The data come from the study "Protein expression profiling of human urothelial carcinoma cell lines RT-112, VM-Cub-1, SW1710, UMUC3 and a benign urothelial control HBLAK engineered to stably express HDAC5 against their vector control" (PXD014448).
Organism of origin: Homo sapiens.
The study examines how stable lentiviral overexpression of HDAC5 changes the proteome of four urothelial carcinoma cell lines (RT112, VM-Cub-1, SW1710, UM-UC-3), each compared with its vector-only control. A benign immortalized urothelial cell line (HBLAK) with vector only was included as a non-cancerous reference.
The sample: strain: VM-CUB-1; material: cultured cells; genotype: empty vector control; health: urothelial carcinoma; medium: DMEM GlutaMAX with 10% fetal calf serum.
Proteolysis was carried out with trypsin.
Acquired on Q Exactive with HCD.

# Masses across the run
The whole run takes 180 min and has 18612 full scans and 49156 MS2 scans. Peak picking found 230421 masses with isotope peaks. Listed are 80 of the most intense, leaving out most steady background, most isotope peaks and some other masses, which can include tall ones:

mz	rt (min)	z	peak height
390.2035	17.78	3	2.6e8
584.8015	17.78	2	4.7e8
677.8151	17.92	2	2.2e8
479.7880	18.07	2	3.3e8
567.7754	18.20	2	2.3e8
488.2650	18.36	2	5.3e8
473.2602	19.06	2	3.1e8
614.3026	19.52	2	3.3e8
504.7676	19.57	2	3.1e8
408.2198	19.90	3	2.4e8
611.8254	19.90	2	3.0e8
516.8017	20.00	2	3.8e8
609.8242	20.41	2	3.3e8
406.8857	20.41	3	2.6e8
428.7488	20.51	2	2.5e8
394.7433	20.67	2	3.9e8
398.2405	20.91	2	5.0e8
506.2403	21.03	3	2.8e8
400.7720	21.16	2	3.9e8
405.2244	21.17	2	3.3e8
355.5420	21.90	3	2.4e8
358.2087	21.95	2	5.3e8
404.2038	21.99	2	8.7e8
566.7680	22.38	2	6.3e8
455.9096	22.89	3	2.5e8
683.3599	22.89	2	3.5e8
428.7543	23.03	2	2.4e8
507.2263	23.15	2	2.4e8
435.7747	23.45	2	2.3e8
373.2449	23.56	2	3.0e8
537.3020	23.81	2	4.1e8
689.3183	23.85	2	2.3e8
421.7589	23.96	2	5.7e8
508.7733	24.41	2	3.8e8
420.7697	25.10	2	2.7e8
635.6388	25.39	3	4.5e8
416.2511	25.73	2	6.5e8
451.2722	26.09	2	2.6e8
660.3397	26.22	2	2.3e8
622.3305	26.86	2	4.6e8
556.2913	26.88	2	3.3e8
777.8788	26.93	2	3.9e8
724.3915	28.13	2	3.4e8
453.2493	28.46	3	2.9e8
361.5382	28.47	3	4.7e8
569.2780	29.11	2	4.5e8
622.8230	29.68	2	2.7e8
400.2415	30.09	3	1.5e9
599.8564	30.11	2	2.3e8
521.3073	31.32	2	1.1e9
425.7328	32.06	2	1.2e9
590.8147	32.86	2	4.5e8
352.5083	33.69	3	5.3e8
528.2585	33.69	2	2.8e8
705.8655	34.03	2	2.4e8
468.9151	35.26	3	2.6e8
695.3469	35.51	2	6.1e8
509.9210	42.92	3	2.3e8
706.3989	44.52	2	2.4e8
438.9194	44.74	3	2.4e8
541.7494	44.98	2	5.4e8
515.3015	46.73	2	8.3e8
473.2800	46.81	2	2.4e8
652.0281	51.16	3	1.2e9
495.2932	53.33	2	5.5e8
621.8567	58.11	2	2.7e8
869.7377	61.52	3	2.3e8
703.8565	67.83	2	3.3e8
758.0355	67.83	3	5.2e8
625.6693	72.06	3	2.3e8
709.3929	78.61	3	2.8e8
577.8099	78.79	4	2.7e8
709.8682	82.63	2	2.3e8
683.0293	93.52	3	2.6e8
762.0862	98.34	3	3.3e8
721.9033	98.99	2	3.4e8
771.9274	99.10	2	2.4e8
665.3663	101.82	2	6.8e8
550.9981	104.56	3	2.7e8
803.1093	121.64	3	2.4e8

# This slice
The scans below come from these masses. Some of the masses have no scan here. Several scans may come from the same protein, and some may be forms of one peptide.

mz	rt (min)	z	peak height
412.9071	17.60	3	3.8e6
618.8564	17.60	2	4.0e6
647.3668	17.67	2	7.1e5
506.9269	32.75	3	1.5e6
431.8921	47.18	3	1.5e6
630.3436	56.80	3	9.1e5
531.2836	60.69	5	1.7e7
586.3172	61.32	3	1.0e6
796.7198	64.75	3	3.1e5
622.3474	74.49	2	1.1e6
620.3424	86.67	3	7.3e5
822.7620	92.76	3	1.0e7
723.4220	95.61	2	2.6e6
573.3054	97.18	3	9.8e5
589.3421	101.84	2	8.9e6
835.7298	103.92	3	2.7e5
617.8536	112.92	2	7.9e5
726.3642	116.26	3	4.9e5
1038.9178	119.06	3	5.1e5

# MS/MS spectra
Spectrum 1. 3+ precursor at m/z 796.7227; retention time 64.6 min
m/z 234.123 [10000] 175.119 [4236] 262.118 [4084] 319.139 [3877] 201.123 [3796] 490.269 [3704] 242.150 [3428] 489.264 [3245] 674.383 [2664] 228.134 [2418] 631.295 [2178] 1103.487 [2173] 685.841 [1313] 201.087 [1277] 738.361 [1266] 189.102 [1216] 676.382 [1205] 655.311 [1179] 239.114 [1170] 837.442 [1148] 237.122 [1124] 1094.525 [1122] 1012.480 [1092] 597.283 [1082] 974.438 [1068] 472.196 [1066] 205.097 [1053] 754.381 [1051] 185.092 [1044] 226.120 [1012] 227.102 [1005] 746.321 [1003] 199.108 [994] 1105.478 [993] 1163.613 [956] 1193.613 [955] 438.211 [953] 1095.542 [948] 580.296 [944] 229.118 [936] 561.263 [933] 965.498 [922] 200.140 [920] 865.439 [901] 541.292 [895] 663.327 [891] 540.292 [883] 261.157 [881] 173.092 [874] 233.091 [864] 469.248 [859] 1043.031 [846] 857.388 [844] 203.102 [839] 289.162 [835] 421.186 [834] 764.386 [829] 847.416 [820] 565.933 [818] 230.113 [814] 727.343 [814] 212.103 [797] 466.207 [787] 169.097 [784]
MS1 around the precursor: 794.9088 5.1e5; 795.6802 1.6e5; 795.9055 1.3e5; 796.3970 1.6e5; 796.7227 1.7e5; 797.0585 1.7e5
Peptide: SKHN[+0.9840]GVDPEEVVEQYGIDTIR picked at isotope +2 [65%] / SKHNGVDPEEVVEQYGIDTIR picked at isotope +3 [10%]
Fragment assignments (best match):
  175.119 y1
  199.108 b2-NH3
  597.283 b11++
  674.383 y6
  837.442 y7
  965.498 y8
  1193.613 y10

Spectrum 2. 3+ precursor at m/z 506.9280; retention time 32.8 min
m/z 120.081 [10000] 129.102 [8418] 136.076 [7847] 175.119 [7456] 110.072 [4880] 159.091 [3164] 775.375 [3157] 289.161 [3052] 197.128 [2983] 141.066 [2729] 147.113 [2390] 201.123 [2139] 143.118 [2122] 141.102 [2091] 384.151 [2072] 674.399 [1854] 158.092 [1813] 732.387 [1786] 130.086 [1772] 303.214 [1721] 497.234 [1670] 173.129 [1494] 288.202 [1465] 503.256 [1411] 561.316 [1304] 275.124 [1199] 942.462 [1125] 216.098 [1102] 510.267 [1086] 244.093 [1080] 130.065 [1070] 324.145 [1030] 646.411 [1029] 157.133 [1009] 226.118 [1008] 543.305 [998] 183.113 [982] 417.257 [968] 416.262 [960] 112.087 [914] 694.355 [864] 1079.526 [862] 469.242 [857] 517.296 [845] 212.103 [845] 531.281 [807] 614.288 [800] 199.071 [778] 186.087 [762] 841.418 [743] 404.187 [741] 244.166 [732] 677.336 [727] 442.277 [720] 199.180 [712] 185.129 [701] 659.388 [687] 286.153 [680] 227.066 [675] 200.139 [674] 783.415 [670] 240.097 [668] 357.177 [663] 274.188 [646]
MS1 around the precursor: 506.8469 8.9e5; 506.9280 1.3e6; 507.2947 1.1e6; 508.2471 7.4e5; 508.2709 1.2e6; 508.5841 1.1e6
Peptide: NLREFDLQVDNR [90%]
Fragment assignments:
  112.087 R-NH3 immonium
  120.081 F immonium
  158.092 y1-NH3
  175.119 y1
  200.139 a2
  289.161 y2
  357.177 internal DLQ
  404.187 y3
  503.256 y4
  614.288 y5-NH3
  694.355 y11-NH3++
  775.375 b6
  841.418 y7-H2O

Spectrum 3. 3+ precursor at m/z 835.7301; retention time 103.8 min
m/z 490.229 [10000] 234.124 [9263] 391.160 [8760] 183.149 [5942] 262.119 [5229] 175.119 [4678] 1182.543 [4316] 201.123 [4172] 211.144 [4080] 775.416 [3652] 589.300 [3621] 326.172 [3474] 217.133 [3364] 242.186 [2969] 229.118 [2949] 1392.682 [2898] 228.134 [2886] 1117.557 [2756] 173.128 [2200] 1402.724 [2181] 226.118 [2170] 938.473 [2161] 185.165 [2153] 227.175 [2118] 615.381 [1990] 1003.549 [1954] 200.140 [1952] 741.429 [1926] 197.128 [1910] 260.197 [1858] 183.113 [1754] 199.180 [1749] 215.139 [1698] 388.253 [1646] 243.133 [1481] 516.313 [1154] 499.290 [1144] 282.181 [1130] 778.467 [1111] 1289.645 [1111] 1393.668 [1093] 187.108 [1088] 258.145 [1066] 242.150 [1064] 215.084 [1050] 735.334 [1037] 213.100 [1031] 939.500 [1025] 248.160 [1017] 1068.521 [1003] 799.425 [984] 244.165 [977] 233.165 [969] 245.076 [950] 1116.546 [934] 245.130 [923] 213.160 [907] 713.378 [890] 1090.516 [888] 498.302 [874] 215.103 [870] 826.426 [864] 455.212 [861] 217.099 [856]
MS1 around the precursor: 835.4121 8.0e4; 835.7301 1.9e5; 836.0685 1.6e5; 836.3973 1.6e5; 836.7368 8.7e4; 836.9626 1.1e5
Peptide: [+57.0215]-GFEVVYMTEPIDEYC[+57.0215]VQQLK [75%]
Fragment assignments:
  234.124 a2
  242.186 y2-H2O
  260.197 y2
  262.119 b2
  326.172 internal PID
  388.253 y3
  391.160 b3
  455.212 internal EPID
  490.229 b4
  498.302 y4-H2O
  499.290 y4-NH3
  516.313 y4
  589.300 b5
  615.381 y5
  775.416 y6
  938.473 y7
  1182.543 y9
  1392.682 y11

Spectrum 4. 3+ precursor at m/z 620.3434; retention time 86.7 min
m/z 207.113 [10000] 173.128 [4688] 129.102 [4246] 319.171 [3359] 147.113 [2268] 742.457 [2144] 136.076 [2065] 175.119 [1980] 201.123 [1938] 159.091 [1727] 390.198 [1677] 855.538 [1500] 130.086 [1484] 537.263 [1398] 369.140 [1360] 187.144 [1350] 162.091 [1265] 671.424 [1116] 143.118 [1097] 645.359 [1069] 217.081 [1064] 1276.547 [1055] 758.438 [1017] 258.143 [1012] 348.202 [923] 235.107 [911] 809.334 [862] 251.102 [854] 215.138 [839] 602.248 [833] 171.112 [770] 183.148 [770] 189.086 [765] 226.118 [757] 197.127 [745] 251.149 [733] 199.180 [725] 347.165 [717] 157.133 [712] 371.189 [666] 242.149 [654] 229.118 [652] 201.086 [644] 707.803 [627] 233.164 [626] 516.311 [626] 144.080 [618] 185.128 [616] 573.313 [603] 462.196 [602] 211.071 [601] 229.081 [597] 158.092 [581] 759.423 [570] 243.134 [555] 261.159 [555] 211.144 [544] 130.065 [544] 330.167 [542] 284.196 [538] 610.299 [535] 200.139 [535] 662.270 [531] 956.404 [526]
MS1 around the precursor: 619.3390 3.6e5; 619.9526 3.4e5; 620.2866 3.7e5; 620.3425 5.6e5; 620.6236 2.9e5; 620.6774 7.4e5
Peptide: SISNKELSELIEQLQK [90%]
Fragment assignments:
  129.102 y1-H2O
  130.086 y1-NH3
  147.113 y1
  173.128 a2
  201.123 b2
  258.143 y2-NH3
  330.167 b6++
  516.311 y4
  645.359 y5
  758.438 y6

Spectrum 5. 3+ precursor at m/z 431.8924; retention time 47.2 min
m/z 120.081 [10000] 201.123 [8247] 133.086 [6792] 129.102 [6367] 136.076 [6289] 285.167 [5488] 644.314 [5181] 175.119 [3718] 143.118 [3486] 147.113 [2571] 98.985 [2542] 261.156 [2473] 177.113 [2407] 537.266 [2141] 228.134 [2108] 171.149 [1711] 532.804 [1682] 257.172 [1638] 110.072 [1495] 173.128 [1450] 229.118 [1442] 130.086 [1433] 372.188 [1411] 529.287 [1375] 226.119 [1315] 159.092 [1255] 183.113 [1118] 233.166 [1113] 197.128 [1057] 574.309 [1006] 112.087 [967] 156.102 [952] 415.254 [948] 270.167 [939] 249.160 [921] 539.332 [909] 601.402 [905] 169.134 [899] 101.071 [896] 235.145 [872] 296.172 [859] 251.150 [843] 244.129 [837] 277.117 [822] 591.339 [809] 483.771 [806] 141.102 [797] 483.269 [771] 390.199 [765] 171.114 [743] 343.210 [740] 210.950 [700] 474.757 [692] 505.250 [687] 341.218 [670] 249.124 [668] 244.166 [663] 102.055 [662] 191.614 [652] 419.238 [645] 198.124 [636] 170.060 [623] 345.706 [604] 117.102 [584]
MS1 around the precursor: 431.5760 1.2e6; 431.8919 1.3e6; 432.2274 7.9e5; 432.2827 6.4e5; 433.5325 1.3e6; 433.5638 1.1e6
Peptide: [+57.0215]-RAPFDLFENK [70%]
Fragment assignments:
  102.055 E immonium
  112.087 R-NH3 immonium
  120.081 F immonium
  129.102 y1-H2O
  130.086 y1-NH3
  147.113 y1
  191.614 b3++
  244.129 y2-NH3
  257.172 a2
  261.156 y2
  285.167 b2
  372.188 y3-H2O
  390.199 y3
  505.250 y8++
  529.287 b4
  537.266 y4
  644.314 b5

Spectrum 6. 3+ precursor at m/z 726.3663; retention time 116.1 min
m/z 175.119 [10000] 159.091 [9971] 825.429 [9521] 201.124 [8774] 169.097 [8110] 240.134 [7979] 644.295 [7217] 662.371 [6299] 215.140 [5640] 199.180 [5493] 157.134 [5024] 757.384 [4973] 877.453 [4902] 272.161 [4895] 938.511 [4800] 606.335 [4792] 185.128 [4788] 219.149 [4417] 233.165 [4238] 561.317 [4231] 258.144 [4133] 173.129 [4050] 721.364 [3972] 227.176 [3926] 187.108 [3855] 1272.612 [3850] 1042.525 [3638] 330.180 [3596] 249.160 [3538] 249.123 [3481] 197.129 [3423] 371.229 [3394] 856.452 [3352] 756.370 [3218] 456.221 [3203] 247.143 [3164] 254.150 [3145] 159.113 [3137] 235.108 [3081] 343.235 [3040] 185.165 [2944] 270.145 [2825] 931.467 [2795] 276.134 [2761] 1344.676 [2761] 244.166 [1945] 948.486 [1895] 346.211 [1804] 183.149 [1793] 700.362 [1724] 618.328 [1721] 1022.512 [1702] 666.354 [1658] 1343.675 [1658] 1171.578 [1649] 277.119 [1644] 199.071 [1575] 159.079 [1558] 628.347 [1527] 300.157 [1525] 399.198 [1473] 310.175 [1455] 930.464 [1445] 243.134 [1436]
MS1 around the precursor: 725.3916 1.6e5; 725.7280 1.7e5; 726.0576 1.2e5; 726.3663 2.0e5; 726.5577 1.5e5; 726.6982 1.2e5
Peptide: FVVVC[+57.0215]GDGEYIIYTAMALR [90%]
Fragment assignments:
  175.119 y1
  219.149 a2
  247.143 b2
  346.211 b3
  561.317 y5
  662.371 y6
  825.429 y7
  938.511 y8

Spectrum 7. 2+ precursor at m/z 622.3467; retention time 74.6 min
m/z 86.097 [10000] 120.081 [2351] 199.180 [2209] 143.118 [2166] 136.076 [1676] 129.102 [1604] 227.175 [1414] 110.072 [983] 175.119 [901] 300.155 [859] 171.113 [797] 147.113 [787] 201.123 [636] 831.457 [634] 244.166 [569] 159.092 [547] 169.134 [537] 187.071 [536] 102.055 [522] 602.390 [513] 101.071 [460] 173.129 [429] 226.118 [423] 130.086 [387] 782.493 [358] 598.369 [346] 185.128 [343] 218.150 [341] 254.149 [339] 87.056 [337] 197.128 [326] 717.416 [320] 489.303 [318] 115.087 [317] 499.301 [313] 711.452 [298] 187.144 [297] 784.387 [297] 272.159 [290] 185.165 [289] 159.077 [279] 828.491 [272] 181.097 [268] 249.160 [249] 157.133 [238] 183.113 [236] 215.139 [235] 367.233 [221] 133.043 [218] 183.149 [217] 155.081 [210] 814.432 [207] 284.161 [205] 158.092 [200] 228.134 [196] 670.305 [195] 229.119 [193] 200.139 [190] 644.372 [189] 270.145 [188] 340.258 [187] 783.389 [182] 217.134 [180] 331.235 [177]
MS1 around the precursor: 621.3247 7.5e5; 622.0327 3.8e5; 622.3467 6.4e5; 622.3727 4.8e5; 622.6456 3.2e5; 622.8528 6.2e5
Peptide: ADLINN[+0.9840]LGTIAK [95%]
Fragment assignments:
  86.097 L/I immonium
  87.056 N immonium
  129.102 y1-H2O
  130.086 y1-NH3
  147.113 y1
  159.077 a2
  187.071 b2
  200.139 y2-H2O
  201.123 y2-NH3
  218.150 y2
  272.159 a3
  300.155 b3
  331.235 y3
  489.303 y5
  602.390 y6
  717.416 y7
  814.432 y8-NH3
  831.457 y8

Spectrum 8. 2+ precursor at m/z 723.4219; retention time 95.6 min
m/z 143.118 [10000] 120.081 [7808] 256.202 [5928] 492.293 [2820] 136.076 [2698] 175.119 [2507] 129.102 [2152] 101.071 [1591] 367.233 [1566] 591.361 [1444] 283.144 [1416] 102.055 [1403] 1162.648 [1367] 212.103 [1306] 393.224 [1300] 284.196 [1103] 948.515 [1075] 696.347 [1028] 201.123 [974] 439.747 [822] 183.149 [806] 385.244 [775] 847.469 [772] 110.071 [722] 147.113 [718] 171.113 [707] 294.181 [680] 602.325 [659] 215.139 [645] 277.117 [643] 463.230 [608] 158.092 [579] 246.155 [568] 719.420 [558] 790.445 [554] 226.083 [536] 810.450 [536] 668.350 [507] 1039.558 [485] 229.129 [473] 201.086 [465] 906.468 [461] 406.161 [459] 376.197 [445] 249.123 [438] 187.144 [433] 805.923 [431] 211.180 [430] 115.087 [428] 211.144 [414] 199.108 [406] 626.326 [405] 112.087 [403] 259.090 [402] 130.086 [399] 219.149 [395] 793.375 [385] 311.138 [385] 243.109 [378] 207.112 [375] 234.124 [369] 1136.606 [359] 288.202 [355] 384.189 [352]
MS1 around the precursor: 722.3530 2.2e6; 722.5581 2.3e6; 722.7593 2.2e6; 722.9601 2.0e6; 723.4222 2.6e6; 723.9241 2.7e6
Peptide: [+57.0215]-IITLTGPTNAIFK [85%]
Fragment assignments:
  120.081 F immonium
  129.102 y1-H2O
  130.086 y1-NH3
  143.118 a1
  147.113 y1
  171.113 b1
  187.144 internal IT-CO
  199.108 internal PT
  215.139 internal IT
  256.202 a2
  284.196 b2
  294.181 y2
  367.233 b3-H2O
  384.189 internal PTNA
  385.244 b3
  790.445 y7
  847.469 y8
  948.515 y9
  1162.648 y11

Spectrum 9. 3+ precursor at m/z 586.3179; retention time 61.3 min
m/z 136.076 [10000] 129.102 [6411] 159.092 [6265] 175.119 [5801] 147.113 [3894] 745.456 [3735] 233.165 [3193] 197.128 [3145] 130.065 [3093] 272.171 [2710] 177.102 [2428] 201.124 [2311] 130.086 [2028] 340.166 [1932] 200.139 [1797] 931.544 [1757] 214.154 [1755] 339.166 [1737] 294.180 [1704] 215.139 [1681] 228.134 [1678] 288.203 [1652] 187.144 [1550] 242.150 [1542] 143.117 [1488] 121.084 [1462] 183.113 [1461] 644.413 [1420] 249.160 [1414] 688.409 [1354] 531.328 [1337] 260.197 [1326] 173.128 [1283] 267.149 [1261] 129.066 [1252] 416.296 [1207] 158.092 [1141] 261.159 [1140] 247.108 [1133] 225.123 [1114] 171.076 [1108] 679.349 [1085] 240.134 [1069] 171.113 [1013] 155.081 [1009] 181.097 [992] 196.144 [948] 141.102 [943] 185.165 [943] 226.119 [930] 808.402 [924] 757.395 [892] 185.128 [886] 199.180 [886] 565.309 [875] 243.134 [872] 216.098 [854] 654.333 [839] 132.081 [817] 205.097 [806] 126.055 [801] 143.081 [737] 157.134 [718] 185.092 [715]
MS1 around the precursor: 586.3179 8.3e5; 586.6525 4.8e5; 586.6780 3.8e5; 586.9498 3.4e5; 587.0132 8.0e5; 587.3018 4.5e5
Peptide: QLNLNNEWTLDKLR [99%]
Fragment assignments:
  158.092 y1-NH3
  159.092 W immonium
  175.119 y1
  200.139 y3-NH3++
  214.154 a2
  225.123 b2-NH3
  242.150 b2
  288.203 y2
  339.166 b3-NH3
  416.296 y3
  531.328 y4
  565.309 b5-H2O
  644.413 y5
  679.349 b6-H2O
  745.456 y6
  808.402 b7-H2O
  931.544 y7

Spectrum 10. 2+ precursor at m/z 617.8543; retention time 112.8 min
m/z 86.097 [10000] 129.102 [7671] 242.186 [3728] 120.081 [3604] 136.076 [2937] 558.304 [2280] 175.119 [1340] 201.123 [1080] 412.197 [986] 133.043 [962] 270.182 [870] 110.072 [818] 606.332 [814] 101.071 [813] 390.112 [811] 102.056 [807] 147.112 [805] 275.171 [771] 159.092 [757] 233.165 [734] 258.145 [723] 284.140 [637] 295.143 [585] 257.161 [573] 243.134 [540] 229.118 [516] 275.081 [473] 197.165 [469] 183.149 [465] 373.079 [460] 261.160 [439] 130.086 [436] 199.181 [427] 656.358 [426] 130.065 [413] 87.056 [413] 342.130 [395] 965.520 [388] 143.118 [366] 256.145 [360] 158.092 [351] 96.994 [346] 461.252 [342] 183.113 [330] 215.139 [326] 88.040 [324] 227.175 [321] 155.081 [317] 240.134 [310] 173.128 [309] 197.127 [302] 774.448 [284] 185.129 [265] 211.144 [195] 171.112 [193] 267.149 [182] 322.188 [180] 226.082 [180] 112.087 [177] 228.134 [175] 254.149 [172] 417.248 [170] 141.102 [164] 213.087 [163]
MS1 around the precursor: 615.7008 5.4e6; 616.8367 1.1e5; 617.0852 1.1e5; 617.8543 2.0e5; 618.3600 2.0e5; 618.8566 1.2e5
Peptide: [+57.0215]-VIFFLPWQK [75%]
Fragment assignments:
  86.097 L/I immonium
  101.071 Q immonium
  120.081 F immonium
  129.102 a1
  130.086 y1-NH3
  147.112 y1
  159.092 W immonium
  183.149 internal LP-CO
  211.144 internal LP
  233.165 internal IF-CO
  242.186 a2
  256.145 internal PW-CO
  257.161 y2-H2O
  258.145 y2-NH3
  261.160 internal IF
  267.149 internal FF-CO
  270.182 b2
  275.171 y2
  284.140 internal PW
  295.143 internal FF
  412.197 internal PWQ
  417.248 b3
  461.252 y3
  558.304 y4
  774.448 b6
  965.520 y7

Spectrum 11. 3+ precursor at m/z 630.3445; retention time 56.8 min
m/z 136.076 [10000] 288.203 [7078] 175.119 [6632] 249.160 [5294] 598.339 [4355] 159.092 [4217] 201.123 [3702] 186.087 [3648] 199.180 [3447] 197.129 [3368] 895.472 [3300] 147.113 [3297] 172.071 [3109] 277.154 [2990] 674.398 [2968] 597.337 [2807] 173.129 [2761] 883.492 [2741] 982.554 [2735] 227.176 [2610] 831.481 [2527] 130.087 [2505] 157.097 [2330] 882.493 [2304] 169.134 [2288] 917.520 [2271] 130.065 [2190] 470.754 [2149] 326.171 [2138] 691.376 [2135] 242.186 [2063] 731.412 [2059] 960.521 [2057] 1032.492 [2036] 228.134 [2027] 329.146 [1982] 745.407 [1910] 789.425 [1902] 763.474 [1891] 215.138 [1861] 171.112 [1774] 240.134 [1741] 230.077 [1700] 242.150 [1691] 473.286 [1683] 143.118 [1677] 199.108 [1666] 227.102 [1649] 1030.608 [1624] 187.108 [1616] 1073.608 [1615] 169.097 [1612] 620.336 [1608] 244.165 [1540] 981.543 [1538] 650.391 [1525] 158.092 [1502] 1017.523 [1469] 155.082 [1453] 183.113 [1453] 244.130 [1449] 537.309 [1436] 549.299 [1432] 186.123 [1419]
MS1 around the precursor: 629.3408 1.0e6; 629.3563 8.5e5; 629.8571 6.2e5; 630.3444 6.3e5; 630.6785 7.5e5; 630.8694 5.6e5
Peptide: VGGDVTSDKLKDWLISR [99%]
Fragment assignments:
  157.097 b2
  158.092 y1-NH3
  159.092 W immonium
  175.119 y1
  186.123 a3
  329.146 b4
  674.398 y5
  731.412 y12++
  789.425 y6
  895.472 y16++
  917.520 y7
  1030.608 y8

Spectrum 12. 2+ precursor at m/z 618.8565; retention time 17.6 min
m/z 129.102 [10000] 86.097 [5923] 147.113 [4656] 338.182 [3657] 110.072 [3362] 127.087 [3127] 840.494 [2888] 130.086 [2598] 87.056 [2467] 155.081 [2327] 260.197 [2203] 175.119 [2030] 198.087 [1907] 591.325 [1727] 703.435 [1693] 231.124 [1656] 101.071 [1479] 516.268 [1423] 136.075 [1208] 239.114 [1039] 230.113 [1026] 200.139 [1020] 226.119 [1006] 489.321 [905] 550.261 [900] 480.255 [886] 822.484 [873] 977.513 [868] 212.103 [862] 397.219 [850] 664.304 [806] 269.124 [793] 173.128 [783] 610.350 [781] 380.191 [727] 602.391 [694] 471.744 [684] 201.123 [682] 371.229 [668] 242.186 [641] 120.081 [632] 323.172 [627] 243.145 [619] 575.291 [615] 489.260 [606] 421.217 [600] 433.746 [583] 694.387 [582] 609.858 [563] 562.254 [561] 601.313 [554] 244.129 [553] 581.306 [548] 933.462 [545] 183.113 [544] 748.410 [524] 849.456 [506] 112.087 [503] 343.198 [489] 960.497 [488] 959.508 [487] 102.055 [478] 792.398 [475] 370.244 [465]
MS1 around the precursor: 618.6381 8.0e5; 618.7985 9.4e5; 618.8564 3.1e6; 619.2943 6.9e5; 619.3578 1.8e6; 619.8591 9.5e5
Peptide: GPNKHTLTQIK [99%]
Fragment assignments:
  86.097 L/I immonium
  87.056 N immonium
  101.071 Q immonium
  110.072 H immonium
  127.087 a2
  129.102 y1-H2O
  130.086 y1-NH3
  147.113 y1
  155.081 b2
  212.103 internal PN
  230.113 internal TQ
  239.114 internal HT
  242.186 y2-H2O
  243.145 internal NK
  260.197 y2
  269.124 b3
  343.198 internal LTQ
  370.244 y3-H2O
  371.229 y3-NH3
  380.191 b4-NH3
  397.219 b4
  480.255 b9-H2O++
  489.260 b9++
  516.268 b5-H2O
  602.391 y5
  703.435 y6
  748.410 b7
  822.484 y7-H2O
  840.494 y7
  849.456 b8
  959.508 b9-H2O
  960.497 b9-NH3
  977.513 b9

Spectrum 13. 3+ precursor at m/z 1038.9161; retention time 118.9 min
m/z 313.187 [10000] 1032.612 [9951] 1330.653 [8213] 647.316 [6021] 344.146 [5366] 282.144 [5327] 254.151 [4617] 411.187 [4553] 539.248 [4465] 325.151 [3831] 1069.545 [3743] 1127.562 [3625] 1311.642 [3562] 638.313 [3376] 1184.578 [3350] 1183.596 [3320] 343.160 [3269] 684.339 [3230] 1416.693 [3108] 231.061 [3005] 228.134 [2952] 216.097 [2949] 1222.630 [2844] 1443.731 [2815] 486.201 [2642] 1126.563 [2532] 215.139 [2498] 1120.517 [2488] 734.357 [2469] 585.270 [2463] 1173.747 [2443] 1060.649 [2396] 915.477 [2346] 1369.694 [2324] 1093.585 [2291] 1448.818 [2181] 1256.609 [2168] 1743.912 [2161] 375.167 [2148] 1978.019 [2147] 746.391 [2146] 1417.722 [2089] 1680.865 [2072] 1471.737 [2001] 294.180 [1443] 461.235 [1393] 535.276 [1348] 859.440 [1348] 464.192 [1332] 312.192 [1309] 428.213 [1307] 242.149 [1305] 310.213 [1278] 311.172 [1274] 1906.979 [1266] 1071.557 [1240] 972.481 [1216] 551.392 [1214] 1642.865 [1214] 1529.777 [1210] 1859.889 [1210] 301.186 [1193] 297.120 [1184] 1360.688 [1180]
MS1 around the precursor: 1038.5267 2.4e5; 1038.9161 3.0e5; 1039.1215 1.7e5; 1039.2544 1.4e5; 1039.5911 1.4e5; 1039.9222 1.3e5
Peptide: KPIIVAVNGPAIGLGASILPLC[+57.0215]DVVWANEK [90%]
Fragment assignments:
  461.235 y4
  551.392 b5
  647.316 y5
  746.391 y6
  1060.649 b11
  1120.517 y9
  1173.747 b12
  1330.653 y11
  1443.731 y12

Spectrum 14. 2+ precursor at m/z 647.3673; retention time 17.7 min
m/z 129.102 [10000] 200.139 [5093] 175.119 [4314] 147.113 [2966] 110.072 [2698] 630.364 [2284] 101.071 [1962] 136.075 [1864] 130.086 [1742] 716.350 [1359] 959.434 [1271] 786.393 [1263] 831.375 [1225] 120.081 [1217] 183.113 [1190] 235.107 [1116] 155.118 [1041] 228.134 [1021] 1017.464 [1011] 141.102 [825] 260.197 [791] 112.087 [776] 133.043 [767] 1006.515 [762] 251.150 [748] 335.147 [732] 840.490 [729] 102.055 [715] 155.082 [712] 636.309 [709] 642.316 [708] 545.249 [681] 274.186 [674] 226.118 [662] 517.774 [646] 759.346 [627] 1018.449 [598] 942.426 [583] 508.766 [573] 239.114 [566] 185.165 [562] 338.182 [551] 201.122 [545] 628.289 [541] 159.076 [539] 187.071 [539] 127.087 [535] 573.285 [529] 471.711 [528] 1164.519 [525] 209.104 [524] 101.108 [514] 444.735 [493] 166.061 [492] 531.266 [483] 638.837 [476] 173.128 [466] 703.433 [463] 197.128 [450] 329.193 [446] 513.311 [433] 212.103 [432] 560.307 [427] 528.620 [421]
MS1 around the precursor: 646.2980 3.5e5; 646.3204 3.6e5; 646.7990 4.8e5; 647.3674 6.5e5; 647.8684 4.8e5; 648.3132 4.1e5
Peptide: GPNK[+57.0215]HTLTQIK [40%] / [+57.0215]-GPNKHTLTQIK [25%]
Fragment assignments (best match):
  101.071 Q immonium
  101.108 K immonium
  110.072 H immonium
  127.087 a2
  129.102 y1-H2O
  130.086 y1-NH3
  147.113 y1
  155.082 b2
  260.197 y2
  444.735 b8-H2O++
  508.766 b9-H2O++
  513.311 y8++
  517.774 b9++
  573.285 b5-H2O
  703.433 y6
  840.490 y7

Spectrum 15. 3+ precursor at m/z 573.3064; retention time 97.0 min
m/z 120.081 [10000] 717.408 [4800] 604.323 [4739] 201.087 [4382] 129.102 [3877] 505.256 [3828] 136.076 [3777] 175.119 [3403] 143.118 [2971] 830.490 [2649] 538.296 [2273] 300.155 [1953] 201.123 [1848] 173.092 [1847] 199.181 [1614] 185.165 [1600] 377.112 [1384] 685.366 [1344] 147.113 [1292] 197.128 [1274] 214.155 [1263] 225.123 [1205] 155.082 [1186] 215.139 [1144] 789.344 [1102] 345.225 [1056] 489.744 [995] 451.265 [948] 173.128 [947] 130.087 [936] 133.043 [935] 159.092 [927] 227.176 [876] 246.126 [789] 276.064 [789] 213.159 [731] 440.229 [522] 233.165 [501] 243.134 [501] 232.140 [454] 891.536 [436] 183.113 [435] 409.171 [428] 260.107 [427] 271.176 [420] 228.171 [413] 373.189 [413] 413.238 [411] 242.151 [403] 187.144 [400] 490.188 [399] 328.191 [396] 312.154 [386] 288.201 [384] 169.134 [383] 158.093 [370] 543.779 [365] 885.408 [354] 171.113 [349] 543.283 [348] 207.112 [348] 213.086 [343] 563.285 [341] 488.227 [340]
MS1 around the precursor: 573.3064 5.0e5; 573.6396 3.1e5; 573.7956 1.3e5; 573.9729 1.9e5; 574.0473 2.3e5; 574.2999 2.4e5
Peptide: AEVITC[+57.0215]DVLLVC[+57.0215]IGR [99%]
Fragment assignments:
  133.043 C(cam) immonium
  158.093 y1-NH3
  173.092 a2
  175.119 y1
  201.087 b2
  232.140 y2
  300.155 b3
  345.225 y3
  373.189 internal LVC[+57.0215]
  377.112 internal TC[+57.0215]D
  413.238 b4
  488.227 y4-NH3
  505.256 y4
  604.323 y5
  717.408 y6
  789.344 b7
  830.490 y7

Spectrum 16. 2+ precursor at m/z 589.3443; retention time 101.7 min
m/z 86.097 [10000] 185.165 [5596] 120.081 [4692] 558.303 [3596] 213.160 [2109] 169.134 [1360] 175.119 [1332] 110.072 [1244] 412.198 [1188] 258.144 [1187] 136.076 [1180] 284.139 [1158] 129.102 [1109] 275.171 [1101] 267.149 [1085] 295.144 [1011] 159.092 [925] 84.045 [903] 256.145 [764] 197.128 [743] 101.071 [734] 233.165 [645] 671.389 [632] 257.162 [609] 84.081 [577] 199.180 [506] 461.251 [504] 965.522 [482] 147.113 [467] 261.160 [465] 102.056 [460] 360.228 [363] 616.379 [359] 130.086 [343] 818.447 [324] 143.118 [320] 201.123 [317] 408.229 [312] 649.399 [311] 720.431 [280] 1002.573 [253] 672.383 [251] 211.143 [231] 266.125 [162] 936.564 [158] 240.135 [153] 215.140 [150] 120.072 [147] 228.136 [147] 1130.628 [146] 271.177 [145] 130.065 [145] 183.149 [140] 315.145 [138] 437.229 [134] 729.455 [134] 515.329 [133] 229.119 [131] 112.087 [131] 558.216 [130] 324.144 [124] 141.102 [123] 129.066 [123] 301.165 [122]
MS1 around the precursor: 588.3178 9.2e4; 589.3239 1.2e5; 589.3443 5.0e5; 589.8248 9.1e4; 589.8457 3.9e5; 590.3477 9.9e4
Peptide: VIFFLPWQK [99%]
Fragment assignments:
  84.045 Q-NH3 immonium
  84.081 K-NH3 immonium
  86.097 L/I immonium
  101.071 Q immonium
  120.081 F immonium
  129.102 y1-H2O
  130.086 y1-NH3
  147.113 y1
  159.092 W immonium
  183.149 internal LP-CO
  185.165 a2
  211.143 internal LP
  213.160 b2
  233.165 internal IF-CO
  256.145 internal PW-CO
  257.162 y2-H2O
  258.144 y2-NH3
  261.160 internal IF
  267.149 internal FF-CO
  275.171 y2
  284.139 internal PW
  295.144 internal FF
  315.145 internal WQ
  360.228 b3
  408.229 internal IFF
  412.198 internal PWQ
  461.251 y3
  558.303 y4
  671.389 y5
  818.447 y6
  965.522 y7

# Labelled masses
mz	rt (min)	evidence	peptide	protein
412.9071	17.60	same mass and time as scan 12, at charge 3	GPNKHTLTQIK	CCT6A
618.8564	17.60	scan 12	GPNKHTLTQIK	CCT6A
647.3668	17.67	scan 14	GPNK[+57.0215]HTLTQIK (only a guess)	CCT6A, if the peptide is right
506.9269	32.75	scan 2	NLREFDLQVDNR	LAMC2
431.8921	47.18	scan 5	[+57.0215]-RAPFDLFENK (uncertain)	HSP90AB1 (or a close relative), if the peptide is right
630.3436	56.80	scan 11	VGGDVTSDKLKDWLISR	LARS2
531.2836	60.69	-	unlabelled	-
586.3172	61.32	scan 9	QLNLNNEWTLDKLR	LRRC8A
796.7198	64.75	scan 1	SKHN[+0.9840]GVDPEEVVEQYGIDTIR picked at isotope +2 (uncertain)	LARS2, if the peptide is right
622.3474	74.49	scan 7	ADLINN[+0.9840]LGTIAK	HSP90AB1 (or a close relative)
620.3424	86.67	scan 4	SISNKELSELIEQLQK	PPL
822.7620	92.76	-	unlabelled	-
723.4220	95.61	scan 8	[+57.0215]-IITLTGPTNAIFK	PCBP1
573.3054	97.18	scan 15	AEVITC[+57.0215]DVLLVC[+57.0215]IGR	DLD
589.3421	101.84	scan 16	VIFFLPWQK	GPD2
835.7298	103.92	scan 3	[+57.0215]-GFEVVYMTEPIDEYC[+57.0215]VQQLK (uncertain)	HSP90AB1 (or a close relative), if the peptide is right
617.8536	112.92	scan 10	[+57.0215]-VIFFLPWQK (uncertain)	GPD2, if the peptide is right
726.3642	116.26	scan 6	FVVVC[+57.0215]GDGEYIIYTAMALR	COPB2
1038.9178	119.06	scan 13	KPIIVAVNGPAIGLGASILPLC[+57.0215]DVVWANEK	CDYL (or a close relative)